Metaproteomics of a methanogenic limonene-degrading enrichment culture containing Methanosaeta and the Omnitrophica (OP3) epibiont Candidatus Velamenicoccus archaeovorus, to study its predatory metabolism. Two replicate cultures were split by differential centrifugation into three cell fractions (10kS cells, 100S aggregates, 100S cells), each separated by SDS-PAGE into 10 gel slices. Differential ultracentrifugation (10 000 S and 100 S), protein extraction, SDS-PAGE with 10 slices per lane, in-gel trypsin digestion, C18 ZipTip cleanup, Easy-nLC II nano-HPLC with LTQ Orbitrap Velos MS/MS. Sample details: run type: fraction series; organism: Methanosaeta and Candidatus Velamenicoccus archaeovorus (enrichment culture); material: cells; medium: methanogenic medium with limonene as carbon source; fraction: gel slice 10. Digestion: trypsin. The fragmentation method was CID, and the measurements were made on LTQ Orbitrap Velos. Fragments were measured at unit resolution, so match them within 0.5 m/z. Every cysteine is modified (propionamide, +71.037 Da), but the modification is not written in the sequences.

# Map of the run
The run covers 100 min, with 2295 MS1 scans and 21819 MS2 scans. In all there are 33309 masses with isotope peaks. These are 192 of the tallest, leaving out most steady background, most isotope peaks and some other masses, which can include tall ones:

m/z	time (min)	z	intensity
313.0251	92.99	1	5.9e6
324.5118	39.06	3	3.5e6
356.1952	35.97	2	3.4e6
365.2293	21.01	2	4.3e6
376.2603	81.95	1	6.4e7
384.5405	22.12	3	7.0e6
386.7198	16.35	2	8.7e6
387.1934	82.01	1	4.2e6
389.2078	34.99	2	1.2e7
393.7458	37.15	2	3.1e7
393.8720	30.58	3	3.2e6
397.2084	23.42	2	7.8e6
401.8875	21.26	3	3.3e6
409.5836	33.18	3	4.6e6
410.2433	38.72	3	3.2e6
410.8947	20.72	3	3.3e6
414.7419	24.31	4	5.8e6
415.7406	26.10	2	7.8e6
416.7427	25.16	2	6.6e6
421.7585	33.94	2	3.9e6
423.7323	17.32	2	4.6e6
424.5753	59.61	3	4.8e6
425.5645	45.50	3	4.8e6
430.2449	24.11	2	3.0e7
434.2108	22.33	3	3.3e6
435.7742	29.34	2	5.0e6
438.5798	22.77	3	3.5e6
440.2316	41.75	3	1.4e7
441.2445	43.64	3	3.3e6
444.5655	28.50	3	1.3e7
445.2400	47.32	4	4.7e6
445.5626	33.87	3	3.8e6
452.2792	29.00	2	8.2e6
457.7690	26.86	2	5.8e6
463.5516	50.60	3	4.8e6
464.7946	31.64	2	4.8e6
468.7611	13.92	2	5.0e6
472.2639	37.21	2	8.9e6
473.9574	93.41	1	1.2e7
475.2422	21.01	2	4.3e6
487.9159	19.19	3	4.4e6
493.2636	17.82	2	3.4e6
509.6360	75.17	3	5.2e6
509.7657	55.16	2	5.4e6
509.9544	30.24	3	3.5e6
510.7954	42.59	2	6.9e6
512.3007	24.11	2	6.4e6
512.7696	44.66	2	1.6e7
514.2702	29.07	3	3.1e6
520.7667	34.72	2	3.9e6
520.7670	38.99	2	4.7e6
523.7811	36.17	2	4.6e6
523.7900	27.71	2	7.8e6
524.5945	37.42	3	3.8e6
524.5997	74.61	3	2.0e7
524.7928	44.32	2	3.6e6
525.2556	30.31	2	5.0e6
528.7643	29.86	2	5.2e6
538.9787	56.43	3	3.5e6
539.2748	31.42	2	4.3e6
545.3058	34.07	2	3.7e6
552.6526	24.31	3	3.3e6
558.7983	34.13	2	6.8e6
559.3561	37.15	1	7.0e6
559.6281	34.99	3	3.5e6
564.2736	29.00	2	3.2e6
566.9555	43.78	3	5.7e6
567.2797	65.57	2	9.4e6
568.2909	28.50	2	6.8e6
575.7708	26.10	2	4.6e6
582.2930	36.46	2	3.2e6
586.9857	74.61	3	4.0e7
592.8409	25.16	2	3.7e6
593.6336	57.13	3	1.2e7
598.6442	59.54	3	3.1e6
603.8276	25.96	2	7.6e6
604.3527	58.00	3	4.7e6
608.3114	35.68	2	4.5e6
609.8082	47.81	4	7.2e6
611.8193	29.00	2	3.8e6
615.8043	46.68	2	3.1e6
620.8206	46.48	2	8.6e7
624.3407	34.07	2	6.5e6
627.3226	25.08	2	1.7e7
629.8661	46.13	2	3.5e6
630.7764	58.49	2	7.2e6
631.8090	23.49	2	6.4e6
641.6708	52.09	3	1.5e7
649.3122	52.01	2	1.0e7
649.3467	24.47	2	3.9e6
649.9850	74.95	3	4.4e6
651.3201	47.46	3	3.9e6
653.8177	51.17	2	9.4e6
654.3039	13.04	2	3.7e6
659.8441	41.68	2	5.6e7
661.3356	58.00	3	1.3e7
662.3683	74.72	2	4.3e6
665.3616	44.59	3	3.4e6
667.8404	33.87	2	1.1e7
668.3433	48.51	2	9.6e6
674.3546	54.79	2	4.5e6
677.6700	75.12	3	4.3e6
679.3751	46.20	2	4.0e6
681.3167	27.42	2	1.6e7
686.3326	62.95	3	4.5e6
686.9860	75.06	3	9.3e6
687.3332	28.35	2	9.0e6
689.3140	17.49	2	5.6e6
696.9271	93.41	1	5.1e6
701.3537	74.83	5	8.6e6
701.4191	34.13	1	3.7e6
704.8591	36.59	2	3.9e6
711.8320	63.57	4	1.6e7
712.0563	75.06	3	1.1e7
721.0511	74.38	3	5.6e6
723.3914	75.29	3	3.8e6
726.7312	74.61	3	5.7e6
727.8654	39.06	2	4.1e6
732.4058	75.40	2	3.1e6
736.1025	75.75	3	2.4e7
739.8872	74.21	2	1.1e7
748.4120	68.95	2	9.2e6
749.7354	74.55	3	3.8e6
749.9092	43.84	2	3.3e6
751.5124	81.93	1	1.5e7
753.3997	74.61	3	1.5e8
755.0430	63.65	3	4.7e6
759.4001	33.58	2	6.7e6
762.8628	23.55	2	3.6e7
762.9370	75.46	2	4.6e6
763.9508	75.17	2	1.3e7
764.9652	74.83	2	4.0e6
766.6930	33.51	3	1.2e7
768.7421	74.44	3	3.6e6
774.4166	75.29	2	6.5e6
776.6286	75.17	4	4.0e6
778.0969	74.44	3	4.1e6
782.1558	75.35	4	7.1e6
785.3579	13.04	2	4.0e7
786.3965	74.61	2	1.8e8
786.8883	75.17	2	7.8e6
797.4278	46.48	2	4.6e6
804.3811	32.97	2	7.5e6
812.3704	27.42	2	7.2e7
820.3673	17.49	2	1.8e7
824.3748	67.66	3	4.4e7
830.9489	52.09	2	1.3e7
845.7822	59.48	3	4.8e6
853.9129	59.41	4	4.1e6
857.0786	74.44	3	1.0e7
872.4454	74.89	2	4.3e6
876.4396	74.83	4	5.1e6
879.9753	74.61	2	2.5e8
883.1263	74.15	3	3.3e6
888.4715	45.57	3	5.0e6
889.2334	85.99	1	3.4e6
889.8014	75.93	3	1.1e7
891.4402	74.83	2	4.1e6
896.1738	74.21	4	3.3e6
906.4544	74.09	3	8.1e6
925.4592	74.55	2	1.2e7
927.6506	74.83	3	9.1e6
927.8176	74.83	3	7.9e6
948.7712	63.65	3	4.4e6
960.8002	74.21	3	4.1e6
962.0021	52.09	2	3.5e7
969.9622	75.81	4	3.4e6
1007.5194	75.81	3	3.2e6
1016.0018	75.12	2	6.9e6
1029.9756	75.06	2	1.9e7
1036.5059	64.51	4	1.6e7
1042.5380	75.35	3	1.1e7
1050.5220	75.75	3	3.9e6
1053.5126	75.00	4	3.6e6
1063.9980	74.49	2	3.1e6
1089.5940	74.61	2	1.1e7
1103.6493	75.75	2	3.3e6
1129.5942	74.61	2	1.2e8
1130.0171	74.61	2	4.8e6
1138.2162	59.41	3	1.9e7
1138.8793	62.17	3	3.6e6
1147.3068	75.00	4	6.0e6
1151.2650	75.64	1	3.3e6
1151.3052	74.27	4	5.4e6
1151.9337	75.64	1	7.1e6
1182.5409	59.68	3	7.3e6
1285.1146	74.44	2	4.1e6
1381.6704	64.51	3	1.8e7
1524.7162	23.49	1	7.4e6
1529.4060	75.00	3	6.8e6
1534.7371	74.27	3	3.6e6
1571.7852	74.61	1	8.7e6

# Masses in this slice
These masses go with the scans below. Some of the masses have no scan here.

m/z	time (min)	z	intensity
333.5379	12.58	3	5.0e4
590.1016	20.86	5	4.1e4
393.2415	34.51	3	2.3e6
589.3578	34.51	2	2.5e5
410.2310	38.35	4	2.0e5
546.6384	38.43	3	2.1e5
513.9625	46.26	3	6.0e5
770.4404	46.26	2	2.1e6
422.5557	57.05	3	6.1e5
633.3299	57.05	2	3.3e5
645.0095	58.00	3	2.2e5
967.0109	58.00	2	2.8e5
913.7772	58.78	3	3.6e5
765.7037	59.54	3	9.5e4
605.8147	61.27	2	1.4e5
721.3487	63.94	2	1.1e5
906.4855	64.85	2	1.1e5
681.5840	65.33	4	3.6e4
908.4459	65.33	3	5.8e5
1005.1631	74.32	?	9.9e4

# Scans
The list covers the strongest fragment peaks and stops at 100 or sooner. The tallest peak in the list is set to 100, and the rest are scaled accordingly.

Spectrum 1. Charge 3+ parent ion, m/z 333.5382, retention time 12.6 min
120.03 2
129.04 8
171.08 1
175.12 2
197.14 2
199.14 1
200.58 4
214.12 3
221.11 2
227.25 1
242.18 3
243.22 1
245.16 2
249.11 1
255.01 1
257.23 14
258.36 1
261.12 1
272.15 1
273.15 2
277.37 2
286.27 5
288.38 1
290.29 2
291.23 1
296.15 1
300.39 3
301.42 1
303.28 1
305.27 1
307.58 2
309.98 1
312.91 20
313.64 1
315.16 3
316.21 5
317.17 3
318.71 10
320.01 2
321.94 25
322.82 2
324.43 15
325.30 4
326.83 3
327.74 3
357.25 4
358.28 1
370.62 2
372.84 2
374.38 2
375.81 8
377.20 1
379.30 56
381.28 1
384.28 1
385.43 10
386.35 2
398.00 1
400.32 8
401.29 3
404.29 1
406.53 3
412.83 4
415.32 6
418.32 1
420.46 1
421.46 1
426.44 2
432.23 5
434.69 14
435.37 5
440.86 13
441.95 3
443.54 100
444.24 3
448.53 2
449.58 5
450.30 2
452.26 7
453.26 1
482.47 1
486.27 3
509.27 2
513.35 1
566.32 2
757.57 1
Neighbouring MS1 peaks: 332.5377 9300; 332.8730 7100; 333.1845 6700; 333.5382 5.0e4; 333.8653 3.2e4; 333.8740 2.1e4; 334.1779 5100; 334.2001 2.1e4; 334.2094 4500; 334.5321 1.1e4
Interpreted peaks: 443.54 [y7^2+] | 379.30 [y6^2+] | 321.94 [y5^2+] | 312.91 [y5-H2O^2+] | 257.23 [y4^2+] | 434.69 [y7-H2O^2+ or y7-NH3^2+] | 400.32 [y3] | 357.25 [b3] | 412.83 [b7^2+] | 214.12 [a2] | 242.18 [b2] | 401.29 [y3 isotope] | 300.39 [b5^2+] | 486.27 [b4] | 358.28 [b3 isotope]
Top candidate: IKDELPKR
Estimated confidence: 0.99
Close rivals: n/a

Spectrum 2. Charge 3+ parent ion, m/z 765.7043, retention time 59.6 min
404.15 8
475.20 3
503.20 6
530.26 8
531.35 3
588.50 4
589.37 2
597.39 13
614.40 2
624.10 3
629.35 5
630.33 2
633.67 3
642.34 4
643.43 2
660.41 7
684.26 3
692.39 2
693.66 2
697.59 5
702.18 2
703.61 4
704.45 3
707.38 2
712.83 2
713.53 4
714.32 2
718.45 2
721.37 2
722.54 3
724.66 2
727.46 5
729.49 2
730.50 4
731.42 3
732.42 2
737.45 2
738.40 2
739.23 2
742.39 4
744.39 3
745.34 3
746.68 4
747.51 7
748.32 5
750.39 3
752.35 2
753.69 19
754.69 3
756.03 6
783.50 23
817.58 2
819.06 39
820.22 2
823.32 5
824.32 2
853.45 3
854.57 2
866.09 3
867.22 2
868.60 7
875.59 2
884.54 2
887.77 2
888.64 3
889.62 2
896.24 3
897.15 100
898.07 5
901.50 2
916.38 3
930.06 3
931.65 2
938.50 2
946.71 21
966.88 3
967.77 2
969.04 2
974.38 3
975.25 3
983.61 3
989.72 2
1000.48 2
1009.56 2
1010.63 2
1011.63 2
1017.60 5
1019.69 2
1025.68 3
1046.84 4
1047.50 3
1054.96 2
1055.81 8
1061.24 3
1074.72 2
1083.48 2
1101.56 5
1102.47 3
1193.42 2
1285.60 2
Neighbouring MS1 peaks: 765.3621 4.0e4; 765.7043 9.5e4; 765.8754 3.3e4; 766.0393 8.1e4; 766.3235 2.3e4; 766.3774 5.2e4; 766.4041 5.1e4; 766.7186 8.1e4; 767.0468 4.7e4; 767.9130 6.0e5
Interpreted peaks: 897.15 [y15^2+] | 597.39 [y10^2+] | 660.41 [y6] | 1101.56 [b9] | 1102.47 [b9 isotope] | 1009.56 [y8] | 938.50 [b8] | 1010.63 [y8 isotope] | 1285.60 [b11]
Top candidate: ILTCTYDGYPSWYANINTK picked at isotope +1
Estimated confidence: 0.90
Close rivals: n/a

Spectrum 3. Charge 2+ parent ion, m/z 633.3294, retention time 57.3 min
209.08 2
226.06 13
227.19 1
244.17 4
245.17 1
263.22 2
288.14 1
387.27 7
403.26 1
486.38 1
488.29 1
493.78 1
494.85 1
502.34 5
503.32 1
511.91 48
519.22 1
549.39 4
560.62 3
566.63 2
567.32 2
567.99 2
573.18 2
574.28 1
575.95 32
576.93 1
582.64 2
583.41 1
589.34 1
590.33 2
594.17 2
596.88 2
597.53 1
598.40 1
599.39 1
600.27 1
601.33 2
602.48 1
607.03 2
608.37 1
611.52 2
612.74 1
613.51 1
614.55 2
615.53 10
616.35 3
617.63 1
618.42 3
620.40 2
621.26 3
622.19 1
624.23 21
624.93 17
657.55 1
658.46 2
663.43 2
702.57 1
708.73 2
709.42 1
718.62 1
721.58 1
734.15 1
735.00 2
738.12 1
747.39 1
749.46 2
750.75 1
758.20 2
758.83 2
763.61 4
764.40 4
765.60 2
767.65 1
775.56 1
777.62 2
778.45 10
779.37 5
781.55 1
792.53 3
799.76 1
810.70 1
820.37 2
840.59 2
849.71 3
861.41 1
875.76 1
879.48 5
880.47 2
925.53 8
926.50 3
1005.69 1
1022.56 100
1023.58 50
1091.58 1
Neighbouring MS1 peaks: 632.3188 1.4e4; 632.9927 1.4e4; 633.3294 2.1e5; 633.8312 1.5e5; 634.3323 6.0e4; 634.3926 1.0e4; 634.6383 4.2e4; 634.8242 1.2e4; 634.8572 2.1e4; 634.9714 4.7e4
Interpreted peaks: 1022.56 [y8] | 1023.58 [y8 isotope] | 511.91 [y8^2+] | 575.95 [y9^2+] | 624.23 [p-H2O^2+] | 226.06 [b2-H2O] | 778.45 [y6] | 925.53 [y7] | 387.27 [y3] | 779.37 [y6 isotope] | 879.48 [b7] | 502.34 [y4] | 244.17 [b2] | 764.40 [b6] | 926.50 [y7 isotope] | 618.42 [b5-NH3] | 880.47 [b7 isotope] | 503.32 [y4 isotope]
Top candidate: DKPFFEDVLR
Estimated confidence: 0.99
Close rivals: n/a

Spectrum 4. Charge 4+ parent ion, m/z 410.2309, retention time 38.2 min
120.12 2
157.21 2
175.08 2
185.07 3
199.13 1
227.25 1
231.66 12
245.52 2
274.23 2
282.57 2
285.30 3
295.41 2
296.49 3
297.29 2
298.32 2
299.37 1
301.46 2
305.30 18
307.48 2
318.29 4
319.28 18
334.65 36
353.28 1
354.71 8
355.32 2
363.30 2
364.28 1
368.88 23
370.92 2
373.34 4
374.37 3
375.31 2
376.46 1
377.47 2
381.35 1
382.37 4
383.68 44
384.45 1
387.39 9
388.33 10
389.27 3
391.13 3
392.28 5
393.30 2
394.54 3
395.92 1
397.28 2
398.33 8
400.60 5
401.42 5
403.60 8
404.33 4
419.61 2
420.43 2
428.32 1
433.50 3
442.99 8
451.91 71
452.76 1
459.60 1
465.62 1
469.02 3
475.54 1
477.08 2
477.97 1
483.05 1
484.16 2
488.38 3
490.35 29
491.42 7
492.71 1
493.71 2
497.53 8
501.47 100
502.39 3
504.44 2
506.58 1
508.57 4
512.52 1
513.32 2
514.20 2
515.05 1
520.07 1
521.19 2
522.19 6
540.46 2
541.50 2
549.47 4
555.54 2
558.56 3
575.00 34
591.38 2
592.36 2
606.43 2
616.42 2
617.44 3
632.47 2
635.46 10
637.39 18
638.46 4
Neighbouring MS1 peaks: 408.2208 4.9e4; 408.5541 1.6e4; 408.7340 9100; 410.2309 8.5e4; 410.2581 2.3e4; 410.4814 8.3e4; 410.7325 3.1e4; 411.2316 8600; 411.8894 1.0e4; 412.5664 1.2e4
Interpreted peaks: 501.47 [y8^2+] | 451.91 [y7^2+] | 383.68 [y9^3+] | 334.65 [y8^3+] | 575.00 [y9^2+] | 490.35 [b5] | 368.88 [b7^2+] | 319.28 [b6^2+] | 637.39 [b6] | 387.39 [y6^2+] | 398.33 [y3-H2O] | 442.99 [y7-H2O^2+] | 491.42 [b5 isotope] | 638.46 [b6 isotope] | 120.12 [imm F] | 175.08 [y1]
Top candidate: AHAPIFVEEEVIKR
Estimated confidence: 0.95
Close rivals: n/a

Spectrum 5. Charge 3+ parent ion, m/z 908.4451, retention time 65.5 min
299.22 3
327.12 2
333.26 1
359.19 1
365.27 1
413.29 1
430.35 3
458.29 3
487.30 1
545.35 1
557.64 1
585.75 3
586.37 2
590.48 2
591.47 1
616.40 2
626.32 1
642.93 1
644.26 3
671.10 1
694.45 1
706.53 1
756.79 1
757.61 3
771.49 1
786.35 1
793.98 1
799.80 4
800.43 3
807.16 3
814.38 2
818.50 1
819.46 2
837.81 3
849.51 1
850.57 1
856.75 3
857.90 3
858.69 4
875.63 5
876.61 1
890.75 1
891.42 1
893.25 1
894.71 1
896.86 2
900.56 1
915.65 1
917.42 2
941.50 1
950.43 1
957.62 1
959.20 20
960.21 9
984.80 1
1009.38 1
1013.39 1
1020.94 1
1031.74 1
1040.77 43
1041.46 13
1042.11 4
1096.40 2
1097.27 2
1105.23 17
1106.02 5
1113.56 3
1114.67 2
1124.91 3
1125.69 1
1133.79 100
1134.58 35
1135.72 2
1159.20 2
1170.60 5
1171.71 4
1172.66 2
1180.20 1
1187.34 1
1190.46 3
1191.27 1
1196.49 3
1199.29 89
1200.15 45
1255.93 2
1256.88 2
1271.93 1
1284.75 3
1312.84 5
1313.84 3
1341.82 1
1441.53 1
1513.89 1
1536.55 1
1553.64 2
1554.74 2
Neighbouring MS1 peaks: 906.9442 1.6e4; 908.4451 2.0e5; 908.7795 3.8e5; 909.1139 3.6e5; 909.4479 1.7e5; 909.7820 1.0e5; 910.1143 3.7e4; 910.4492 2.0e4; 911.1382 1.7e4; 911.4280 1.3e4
Interpreted peaks: 1133.79 [y21^2+] | 1199.29 [y22^2+] | 1040.77 [y19^2+] | 959.20 [y18^2+] | 1105.23 [y20^2+] | 875.63 [y25^3+] | 1170.60 [y10] | 1312.84 [y25^2+] | 1171.71 [y10 isotope] | 799.80 [y22^3+] | 857.90 [y16^2+] | 807.16 [b8] | 1113.56 [y9] | 644.26 [b7] | 585.75 [y10^2+] | 800.43 [y6-H2O] | 299.22 [a4] | 458.29 [b5] | 1255.93 [y23^2+] | 1114.67 [y9 isotope] | 814.38 [y15^2+] | 1096.40 [b11] | 1097.27 [b11 isotope]
Top candidate: VGGIMGEYSDSDTAGIGPVVLDKEWK
Estimated confidence: 0.99
Close rivals: n/a

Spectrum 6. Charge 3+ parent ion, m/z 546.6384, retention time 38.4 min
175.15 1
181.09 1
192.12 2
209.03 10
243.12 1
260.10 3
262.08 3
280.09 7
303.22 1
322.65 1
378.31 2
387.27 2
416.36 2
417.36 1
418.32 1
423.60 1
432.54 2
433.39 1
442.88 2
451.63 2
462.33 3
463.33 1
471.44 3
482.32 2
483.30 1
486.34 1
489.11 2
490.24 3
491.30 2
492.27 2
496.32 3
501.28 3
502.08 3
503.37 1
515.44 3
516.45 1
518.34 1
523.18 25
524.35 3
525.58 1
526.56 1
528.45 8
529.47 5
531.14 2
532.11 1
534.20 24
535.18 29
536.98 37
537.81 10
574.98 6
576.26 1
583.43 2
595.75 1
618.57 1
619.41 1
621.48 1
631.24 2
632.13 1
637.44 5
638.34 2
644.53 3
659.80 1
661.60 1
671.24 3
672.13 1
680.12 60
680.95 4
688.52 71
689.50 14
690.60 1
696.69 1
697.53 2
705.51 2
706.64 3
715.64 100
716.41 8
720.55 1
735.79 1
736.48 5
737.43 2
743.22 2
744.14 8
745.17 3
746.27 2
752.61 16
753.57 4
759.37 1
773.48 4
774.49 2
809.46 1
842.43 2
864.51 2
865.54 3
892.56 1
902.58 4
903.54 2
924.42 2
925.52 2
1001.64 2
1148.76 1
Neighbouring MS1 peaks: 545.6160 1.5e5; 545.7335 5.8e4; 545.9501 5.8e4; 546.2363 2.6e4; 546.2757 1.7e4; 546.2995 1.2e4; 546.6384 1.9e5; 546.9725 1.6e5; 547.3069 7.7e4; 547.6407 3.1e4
Same neutral mass as scan 4, in a different charge state and at about the same time. Recurring here: scan 4's b5, b6, y8^2+ and y9^2+.
Interpreted peaks: 715.64 [y12^2+] | 680.12 [y11^2+] | 523.18 [y13^3+] | 209.03 [b2 or y3^2+] | 280.09 [b3] | 574.98 [y9^2+] | 637.44 [b6] | 736.48 [b7] | 773.48 [y6] | 902.58 [y7] | 644.53 [y5] | 490.24 [b5] | 515.44 [y4] | 462.33 [a5] | 865.54 [b8] | 501.28 [y8^2+] | 416.36 [y3] | 638.34 [b6 isotope] | 903.54 [y7 isotope] | 774.49 [y6 isotope] | 737.43 [b7 isotope] | 516.45 [y4 isotope]
Top candidate: AHAPIFVEEEVIKR
Estimated confidence: 0.99
Close rivals: n/a

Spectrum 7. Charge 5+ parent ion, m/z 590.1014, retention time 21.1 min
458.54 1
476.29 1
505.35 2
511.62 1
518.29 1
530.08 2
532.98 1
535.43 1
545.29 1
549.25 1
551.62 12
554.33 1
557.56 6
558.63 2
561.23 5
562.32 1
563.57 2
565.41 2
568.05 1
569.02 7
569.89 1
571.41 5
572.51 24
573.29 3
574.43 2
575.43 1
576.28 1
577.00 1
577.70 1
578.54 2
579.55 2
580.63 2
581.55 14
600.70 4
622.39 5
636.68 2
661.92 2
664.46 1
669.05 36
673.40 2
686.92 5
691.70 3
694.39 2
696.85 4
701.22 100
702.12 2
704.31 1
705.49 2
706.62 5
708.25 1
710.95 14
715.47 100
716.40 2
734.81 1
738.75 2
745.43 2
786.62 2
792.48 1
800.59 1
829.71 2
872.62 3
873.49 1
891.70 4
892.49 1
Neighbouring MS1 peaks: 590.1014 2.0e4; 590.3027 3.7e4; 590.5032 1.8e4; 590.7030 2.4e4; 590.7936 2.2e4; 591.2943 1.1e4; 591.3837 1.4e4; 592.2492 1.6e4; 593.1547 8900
Interpreted peaks: -
Top candidate: unassigned

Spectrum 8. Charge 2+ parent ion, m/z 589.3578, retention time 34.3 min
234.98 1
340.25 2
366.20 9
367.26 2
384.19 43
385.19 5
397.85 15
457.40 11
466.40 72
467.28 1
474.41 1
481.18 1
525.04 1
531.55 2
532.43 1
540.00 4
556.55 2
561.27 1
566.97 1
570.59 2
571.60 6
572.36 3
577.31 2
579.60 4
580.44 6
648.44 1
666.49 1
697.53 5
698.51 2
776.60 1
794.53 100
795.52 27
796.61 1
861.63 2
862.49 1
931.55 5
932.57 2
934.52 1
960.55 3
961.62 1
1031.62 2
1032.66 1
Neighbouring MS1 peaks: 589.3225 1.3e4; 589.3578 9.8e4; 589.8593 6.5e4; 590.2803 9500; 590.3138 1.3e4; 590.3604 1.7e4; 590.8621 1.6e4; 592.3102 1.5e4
Interpreted peaks: 794.53 [y8] | 466.40 [y9^2+] | 384.19 [b3] | 795.52 [y8 isotope] | 397.85 [y8^2+] | 457.40 [y9-H2O^2+] | 366.20 [b3-H2O] | 580.44 [p-H2O^2+] | 697.53 [y7] | 385.19 [b3 isotope] | 931.55 [y9] | 540.00 [y10^2+] | 960.55 [b9] | 1031.62 [b10] | 861.63 [b8] | 698.51 [y7 isotope] | 367.26 [b3-H2O isotope] | 961.62 [b9 isotope] | 1032.66 [b10 isotope] | 862.49 [b8 isotope]
Top candidate: VFHPPVAIVAK
Estimated confidence: 0.99
Close rivals: n/a

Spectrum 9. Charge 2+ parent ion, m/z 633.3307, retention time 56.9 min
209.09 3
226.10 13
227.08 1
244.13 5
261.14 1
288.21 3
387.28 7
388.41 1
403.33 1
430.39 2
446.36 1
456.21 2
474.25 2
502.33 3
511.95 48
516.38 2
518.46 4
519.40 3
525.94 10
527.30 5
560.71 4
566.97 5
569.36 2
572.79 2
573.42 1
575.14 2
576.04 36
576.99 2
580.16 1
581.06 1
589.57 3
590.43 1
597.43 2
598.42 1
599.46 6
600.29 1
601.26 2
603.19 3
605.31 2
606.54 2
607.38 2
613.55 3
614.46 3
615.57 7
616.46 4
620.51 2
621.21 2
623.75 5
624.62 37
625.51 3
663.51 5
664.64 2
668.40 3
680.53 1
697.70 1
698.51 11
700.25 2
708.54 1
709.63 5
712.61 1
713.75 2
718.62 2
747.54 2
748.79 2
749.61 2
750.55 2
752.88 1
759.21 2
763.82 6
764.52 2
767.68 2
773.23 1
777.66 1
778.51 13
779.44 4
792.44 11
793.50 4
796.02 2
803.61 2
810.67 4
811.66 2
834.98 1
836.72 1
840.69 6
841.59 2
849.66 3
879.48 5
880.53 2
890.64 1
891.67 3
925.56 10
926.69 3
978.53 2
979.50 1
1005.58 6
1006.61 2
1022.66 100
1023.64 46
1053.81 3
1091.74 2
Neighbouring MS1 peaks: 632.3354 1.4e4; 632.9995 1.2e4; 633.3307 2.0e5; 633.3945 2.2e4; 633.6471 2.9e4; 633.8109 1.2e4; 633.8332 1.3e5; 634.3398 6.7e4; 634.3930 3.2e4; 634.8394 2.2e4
The same precursor as scan 3 and at about the same time. The peaks in common include scan 3's b7, y3, y4, y6, y7, y8, y8^2+ and y9^2+.
Interpreted peaks: 1022.66 [y8] | 511.95 [y8^2+] | 1023.64 [y8 isotope] | 624.62 [p-H2O^2+] | 576.04 [y9^2+] | 226.10 [b2-H2O] | 778.51 [y6] | 925.56 [y7] | 387.28 [y3] | 1005.58 [y8-NH3] | 244.13 [b2] | 879.48 [b7] | 779.44 [y6 isotope] | 502.33 [y4] | 926.69 [y7 isotope] | 614.46 [y5-NH3] | 288.21 [y2] | 978.53 [b8] | 1091.74 [b9] | 1006.61 [y8-NH3 isotope] | 880.53 [b7 isotope] | 388.41 [y3 isotope] | 979.50 [b8 isotope]
Top candidate: DKPFFEDVLR
Estimated confidence: 0.99
Close rivals: n/a

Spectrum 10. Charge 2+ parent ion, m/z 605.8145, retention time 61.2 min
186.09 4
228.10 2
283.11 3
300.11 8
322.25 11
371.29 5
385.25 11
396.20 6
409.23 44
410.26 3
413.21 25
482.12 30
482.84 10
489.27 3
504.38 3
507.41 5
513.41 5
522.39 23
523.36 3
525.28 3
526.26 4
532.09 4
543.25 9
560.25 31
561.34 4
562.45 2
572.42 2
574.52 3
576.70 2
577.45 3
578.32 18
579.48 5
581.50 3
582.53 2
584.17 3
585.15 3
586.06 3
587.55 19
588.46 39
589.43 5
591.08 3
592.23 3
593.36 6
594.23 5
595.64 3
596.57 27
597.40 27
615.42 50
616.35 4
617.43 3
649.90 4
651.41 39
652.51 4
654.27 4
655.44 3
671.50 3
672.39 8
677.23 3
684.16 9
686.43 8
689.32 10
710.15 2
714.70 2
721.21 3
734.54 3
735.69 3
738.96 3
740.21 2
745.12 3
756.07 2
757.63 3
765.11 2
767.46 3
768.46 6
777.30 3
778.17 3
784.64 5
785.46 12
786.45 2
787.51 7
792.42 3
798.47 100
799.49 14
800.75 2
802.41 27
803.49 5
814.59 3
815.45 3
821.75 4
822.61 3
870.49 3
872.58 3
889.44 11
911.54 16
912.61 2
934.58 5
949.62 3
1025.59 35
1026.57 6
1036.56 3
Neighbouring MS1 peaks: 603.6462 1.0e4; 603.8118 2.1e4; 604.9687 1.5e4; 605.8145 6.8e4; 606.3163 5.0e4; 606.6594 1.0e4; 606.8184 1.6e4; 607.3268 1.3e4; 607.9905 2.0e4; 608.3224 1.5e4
Interpreted peaks: 798.47 [y6] | 409.23 [y3] | 651.41 [y5] | 1025.59 [y8] | 560.25 [b5] | 802.41 [b7] | 413.21 [b4] | 522.39 [y4] | 911.54 [y7] | 799.49 [y6 isotope] | 785.46 [b7-NH3] | 322.25 [y2] | 385.25 [a4] | 889.44 [b8] | 689.32 [b6] | 543.25 [b5-NH3] | 672.39 [b6-NH3] | 300.11 [b3] | 1026.57 [y8 isotope] | 396.20 [b4-NH3] | 803.49 [b7 isotope] | 652.51 [y5 isotope] | 561.34 [b5 isotope] | 186.09 [b2] | 1036.56 [b9] | 283.11 [b3-NH3] | 523.36 [y4 isotope] | 410.26 [y3 isotope] | 786.45 [b7-NH3 isotope] | 912.61 [y7 isotope]
Top candidate: GQNLFEISFR
Estimated confidence: 0.99
Close rivals: n/a

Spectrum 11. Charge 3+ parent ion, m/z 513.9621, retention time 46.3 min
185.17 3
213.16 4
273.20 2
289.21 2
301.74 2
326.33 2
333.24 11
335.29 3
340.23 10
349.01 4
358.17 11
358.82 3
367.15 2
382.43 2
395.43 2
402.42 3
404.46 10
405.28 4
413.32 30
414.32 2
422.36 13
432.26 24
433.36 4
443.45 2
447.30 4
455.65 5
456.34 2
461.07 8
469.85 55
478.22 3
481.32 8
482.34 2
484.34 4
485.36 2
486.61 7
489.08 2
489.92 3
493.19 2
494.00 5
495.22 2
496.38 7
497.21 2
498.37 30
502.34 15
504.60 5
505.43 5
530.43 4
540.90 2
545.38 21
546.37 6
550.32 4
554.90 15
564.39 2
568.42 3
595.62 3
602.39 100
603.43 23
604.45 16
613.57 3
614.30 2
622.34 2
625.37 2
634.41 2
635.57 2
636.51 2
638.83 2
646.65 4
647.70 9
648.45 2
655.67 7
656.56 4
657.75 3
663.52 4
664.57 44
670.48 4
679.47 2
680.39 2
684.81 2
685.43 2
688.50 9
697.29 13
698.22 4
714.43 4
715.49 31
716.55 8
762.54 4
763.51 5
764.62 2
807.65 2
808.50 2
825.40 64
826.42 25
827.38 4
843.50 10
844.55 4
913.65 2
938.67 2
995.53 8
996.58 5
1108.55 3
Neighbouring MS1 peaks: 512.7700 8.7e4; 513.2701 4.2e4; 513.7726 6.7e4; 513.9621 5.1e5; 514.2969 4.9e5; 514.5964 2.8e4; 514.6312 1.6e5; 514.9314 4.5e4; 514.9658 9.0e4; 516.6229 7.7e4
Interpreted peaks: 602.39 [y6] | 825.40 [b8] | 469.85 [b9^2+] | 664.57 [y13^2+] | 715.49 [y7] | 413.32 [b8^2+ or y8-H2O^2+] | 498.37 [b10^2+] | 826.42 [b8 isotope] | 432.26 [y4] | 603.43 [y6 isotope] | 545.38 [y5] | 554.90 [b11^2+] | 697.29 [b7 or b14^2+] | 422.36 [y8^2+] | 333.24 [y3] | 358.17 [y7^2+] | 404.46 [b8-H2O^2+] | 843.50 [y8] | 340.23 [b7-H2O^2+] | 688.50 [b14-H2O^2+] | 647.70 [b13^2+] | 995.53 [b10] | 716.55 [y7 isotope] | 481.32 [b5] | 546.37 [y5 isotope] | 996.58 [b10 isotope] | 550.32 [b6-H2O] | 213.16 [b2] | 844.55 [y8 isotope] | 530.43 [y10^2+] | 433.36 [y4 isotope] | 1108.55 [b11] | 568.42 [b6] | 185.17 [a2] | 301.74 [y6^2+] | 482.34 [b5 isotope]
Top candidate: VIGPNSEQLGIVSVK
Estimated confidence: 0.99
Close rivals: n/a

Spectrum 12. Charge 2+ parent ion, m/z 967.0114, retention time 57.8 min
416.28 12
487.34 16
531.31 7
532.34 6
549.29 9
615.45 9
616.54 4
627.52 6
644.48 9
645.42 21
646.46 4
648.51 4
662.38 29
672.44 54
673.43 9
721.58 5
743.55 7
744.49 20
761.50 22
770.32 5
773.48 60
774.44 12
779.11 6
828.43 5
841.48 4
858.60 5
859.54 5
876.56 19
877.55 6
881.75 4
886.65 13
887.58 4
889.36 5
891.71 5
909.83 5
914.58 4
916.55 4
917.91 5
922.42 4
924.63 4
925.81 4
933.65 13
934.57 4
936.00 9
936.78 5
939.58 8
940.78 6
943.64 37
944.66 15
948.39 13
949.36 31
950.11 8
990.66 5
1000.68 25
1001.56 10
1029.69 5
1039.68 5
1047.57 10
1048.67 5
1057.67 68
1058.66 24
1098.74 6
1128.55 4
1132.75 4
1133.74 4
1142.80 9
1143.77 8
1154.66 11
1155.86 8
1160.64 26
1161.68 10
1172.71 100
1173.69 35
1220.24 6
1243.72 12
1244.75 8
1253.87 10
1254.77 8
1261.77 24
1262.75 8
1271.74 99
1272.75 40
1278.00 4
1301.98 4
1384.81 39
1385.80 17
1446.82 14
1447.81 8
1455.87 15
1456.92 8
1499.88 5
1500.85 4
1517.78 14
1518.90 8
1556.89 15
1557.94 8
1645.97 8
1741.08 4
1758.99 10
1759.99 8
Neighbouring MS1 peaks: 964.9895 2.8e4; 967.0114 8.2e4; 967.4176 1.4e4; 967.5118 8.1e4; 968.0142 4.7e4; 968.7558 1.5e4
Interpreted peaks: 1172.71 [y13] | 1271.74 [y14] | 1057.67 [y12] | 773.48 [y8] | 672.44 [y7] | 1272.75 [y14 isotope] | 1384.81 [y15] | 943.64 [y10] | 1173.69 [y13 isotope] | 662.38 [b6] | 1160.64 [b12] | 1000.68 [y11] | 1261.77 [b13] | 1058.66 [y12 isotope] | 761.50 [b7] | 645.42 [b6-NH3] | 744.49 [b7-NH3] | 876.56 [b8] | 1385.80 [y15 isotope] | 487.34 [y5] | 944.66 [y10 isotope] | 1556.89 [y17] | 1455.87 [y16] | 1517.78 [b16] | 1446.82 [b15] | 933.65 [b9] | 886.65 [y9] | 416.28 [y4] | 1243.72 [b13-H2O] | 774.44 [y8 isotope] | 1154.66 [y13-H2O] | 1758.99 [b19] | 1001.56 [y11 isotope] | 1047.57 [b11] | 1161.68 [b12 isotope] | 673.43 [y7 isotope] | 549.29 [b5] | 644.48 [b6-H2O] | 615.45 [y6] | 1456.92 [y16 isotope] | 1759.99 [b19 isotope] | 1447.81 [b15 isotope] | 1244.75 [b13-H2O isotope] | 1262.75 [b13 isotope] | 1518.90 [b16 isotope] | 1645.97 [b18] | 743.55 [b7-H2O] | 531.31 [b5-H2O] | 779.11 [y17^2+] | 877.55 [b8 isotope] | 859.54 [b8-NH3] | 858.60 [b8-H2O] | 990.66 [b10] | 1499.88 [b16-H2O] | 1029.69 [b11-H2O] | 1048.67 [b11 isotope] | 1039.68 [y12-H2O] | 916.55 [b9-NH3] | 1741.08 [b19-H2O] | 887.58 [y9 isotope] | 646.46 [b6-NH3 isotope] | 934.57 [b9 isotope] | 616.54 [y6 isotope] | 1132.75 [a12]
Top candidate: YNVTAIVDGGGLTGQAGALR
Estimated confidence: 0.99
Close rivals: n/a

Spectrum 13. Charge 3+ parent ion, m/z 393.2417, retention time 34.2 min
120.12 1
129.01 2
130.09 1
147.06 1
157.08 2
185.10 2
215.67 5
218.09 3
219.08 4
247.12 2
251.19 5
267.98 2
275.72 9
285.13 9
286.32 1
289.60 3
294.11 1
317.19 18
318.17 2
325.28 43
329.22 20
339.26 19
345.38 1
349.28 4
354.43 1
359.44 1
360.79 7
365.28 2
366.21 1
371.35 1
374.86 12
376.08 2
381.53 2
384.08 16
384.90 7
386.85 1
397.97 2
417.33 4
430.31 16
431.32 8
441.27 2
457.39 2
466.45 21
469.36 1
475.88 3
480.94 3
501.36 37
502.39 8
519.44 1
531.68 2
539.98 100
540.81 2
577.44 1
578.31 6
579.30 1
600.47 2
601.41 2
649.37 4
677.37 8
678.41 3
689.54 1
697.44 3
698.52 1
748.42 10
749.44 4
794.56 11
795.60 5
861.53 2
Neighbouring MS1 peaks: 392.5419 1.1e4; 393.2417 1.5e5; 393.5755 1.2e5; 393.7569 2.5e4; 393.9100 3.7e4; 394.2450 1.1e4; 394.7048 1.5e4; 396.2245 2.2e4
The same neutral mass as scan 8, in a different charge state and at about the same time. Recurring here: scan 8's b3, y7, y8, y9^2+ and y10^2+.
Interpreted peaks: 539.98 [y10^2+] | 501.36 [y5] | 466.45 [y9^2+] | 339.26 [b6^2+] | 317.19 [y3] | 430.31 [y4] | 384.08 [b3] | 374.86 [b7^2+] | 794.56 [y8] | 748.42 [b7] | 677.37 [b6] | 502.39 [y5 isotope] | 578.31 [b5] | 251.19 [y5^2+] | 795.60 [y8 isotope] | 215.67 [y4^2+] | 219.08 [a2] | 749.44 [b7 isotope] | 349.28 [y7^2+] | 289.60 [b5^2+] | 218.09 [y2] | 480.94 [b9^2+] | 678.41 [b6 isotope] | 697.44 [y7] | 600.47 [y6] | 579.30 [b5 isotope] | 698.52 [y7 isotope]
Top candidate: VFHPPVAIVAK
Estimated confidence: 0.99
Close rivals: n/a

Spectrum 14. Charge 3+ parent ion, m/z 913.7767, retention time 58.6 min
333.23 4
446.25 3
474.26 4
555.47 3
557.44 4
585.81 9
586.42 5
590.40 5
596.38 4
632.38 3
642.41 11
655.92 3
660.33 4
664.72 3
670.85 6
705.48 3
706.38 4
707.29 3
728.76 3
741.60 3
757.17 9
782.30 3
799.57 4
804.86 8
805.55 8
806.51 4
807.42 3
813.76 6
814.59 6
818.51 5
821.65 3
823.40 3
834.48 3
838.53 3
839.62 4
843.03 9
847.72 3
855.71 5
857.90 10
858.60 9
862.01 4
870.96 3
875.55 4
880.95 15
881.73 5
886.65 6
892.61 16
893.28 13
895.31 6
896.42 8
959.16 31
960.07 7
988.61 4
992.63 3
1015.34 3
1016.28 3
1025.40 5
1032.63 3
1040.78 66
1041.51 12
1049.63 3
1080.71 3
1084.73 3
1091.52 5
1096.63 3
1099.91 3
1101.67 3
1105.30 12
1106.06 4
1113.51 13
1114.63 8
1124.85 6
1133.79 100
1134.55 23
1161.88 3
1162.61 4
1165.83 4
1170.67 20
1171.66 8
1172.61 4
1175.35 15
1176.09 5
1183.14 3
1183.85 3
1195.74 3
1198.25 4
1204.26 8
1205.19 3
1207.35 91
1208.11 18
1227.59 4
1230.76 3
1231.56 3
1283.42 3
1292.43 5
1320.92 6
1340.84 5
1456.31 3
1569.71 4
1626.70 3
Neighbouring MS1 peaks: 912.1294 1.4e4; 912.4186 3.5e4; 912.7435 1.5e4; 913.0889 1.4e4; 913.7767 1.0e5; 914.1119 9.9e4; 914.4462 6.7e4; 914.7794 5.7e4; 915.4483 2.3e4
Compared with scan 5, the neutral mass is about 15.99 Da heavier. The peaks in common include that scan's y9, y10, y10^2+, y16^2+, y18^2+, y19^2+, y20^2+ and y21^2+. Moved by the same mass, divided by the ion's charge: that scan's b5 to 474.26, b7 to 660.33, b8 to 823.40, y22^2+ to 1207.35, y25^3+ to 880.95.
Interpreted peaks: 1133.79 [y21^2+] | 1207.35 [y22^2+] | 1040.78 [y19^2+] | 959.16 [y18^2+] | 1170.67 [y10] | 880.95 [y25^3+] | 1113.51 [y9] | 1105.30 [y20^2+] | 642.41 [y11^2+ or b7-H2O] | 857.90 [y16^2+] | 757.17 [y14^2+] | 843.03 [y23^3+] | 585.81 [y10^2+] | 1114.63 [y9 isotope] | 1204.26 [b24^2+] | 1171.66 [y10 isotope] | 1025.40 [b10] | 818.51 [y6] | 1340.84 [y12] | 590.40 [y4] | 474.26 [b5] | 660.33 [b7] | 1569.71 [b16] | 1227.59 [b12] | 333.23 [y2] | 706.38 [y13^2+] | 705.48 [y5] | 823.40 [b8] | 1626.70 [b17]
Top candidate: VGGIM(ox)GEYSDSDTAGIGPVVLDKEWK
Estimated confidence: 0.99
Close rivals: n/a

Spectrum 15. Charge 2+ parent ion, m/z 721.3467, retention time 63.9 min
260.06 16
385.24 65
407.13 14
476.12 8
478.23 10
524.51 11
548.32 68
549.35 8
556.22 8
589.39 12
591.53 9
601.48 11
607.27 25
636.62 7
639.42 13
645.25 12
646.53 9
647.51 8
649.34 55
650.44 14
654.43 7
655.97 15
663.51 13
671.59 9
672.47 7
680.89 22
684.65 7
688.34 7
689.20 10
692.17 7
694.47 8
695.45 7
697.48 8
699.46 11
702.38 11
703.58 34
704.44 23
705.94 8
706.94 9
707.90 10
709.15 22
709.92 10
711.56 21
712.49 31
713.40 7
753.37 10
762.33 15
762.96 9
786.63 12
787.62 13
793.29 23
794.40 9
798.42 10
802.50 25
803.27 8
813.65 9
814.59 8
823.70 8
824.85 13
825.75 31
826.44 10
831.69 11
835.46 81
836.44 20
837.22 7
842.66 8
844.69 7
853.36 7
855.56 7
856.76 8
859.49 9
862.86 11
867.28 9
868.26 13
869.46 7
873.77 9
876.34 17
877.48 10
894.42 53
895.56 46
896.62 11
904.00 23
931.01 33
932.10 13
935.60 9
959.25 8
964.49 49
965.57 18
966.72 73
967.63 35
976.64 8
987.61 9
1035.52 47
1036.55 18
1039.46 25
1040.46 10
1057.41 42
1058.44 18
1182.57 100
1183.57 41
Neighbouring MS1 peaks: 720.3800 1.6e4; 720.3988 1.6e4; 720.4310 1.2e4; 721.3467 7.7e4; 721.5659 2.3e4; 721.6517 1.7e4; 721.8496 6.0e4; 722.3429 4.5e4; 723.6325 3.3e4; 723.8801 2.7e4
Interpreted peaks: 1182.57 [y9] | 835.46 [y6] | 548.32 [y4] | 385.24 [y3] | 649.34 [y5] | 894.42 [b7] | 964.49 [y7] | 1035.52 [y8] | 1057.41 [b8] | 1183.57 [y9 isotope] | 712.49 [p-H2O^2+] | 1039.46 [b8-H2O] | 607.27 [b5] | 793.29 [b6] | 836.44 [y6 isotope] | 1058.44 [b8 isotope] | 1036.55 [y8 isotope] | 965.57 [y7 isotope] | 876.34 [b7-H2O] | 260.06 [b2] | 655.97 [y10^2+] | 650.44 [y5 isotope] | 407.13 [b3] | 877.48 [b7-H2O isotope] | 1040.46 [b8-H2O isotope] | 478.23 [b4] | 794.40 [b6 isotope] | 549.35 [y4 isotope]
Top candidate: MQFAEWTYPLR
Estimated confidence: 0.99
Close rivals: n/a

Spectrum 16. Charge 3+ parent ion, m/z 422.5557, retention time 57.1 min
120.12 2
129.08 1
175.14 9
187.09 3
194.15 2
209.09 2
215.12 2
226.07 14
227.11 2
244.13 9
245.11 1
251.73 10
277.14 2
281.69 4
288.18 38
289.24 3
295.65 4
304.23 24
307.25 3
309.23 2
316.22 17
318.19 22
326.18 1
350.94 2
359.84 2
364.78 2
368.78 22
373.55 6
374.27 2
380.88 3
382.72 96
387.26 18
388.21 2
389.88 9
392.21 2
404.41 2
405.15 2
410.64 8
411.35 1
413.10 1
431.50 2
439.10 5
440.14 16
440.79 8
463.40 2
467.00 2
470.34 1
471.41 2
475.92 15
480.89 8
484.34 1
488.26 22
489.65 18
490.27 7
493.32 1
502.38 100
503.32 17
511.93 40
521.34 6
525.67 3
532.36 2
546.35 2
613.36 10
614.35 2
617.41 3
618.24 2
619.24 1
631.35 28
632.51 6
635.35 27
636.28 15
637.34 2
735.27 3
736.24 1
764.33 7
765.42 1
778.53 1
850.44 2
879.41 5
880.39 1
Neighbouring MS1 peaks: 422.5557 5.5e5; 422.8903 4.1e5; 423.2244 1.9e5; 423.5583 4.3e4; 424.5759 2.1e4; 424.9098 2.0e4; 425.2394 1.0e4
Same neutral mass as scan 3, at another charge and at about the same time. Shared peaks include scan 3's b2, b6, b7, y3, y4 and y8^2+.
Interpreted peaks: 502.38 [y4] | 382.72 [b6^2+] | 511.93 [y8^2+] | 288.18 [y2] | 631.35 [y5] | 635.35 [b5] | 318.19 [b5^2+] | 488.26 [b4] | 489.65 [b8^2+] | 387.26 [y3] | 503.32 [y4 isotope] | 316.22 [y5^2+] | 440.14 [b7^2+] | 226.07 [b2-H2O] | 251.73 [y4^2+] | 613.36 [y5-H2O] | 389.88 [y6^2+] | 244.13 [b2] | 175.14 [y1] | 764.33 [b6] | 632.51 [y5 isotope] | 879.41 [b7] | 617.41 [b5-H2O] | 546.35 [b9^2+] | 614.35 [y5-H2O isotope] | 388.21 [y3 isotope] | 880.39 [b7 isotope] | 765.42 [b6 isotope]
Top candidate: DKPFFEDVLR
Estimated confidence: 0.99
Close rivals: n/a

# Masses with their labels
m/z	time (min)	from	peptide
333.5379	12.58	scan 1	IKDELPKR
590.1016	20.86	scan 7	unknown
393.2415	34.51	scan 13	VFHPPVAIVAK
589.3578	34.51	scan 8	VFHPPVAIVAK
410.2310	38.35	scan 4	AHAPIFVEEEVIKR
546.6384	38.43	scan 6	AHAPIFVEEEVIKR
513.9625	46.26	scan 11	VIGPNSEQLGIVSVK
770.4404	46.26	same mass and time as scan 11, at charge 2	VIGPNSEQLGIVSVK
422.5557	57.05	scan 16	DKPFFEDVLR
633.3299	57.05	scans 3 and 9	DKPFFEDVLR
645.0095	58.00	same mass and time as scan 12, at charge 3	YNVTAIVDGGGLTGQAGALR
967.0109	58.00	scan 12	YNVTAIVDGGGLTGQAGALR
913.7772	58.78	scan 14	VGGIM(ox)GEYSDSDTAGIGPVVLDKEWK
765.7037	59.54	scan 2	ILTCTYDGYPSWYANINTK picked at isotope +1
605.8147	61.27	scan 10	GQNLFEISFR
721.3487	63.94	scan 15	MQFAEWTYPLR
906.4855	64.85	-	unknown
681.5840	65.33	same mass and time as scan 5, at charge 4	VGGIMGEYSDSDTAGIGPVVLDKEWK
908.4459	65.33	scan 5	VGGIMGEYSDSDTAGIGPVVLDKEWK
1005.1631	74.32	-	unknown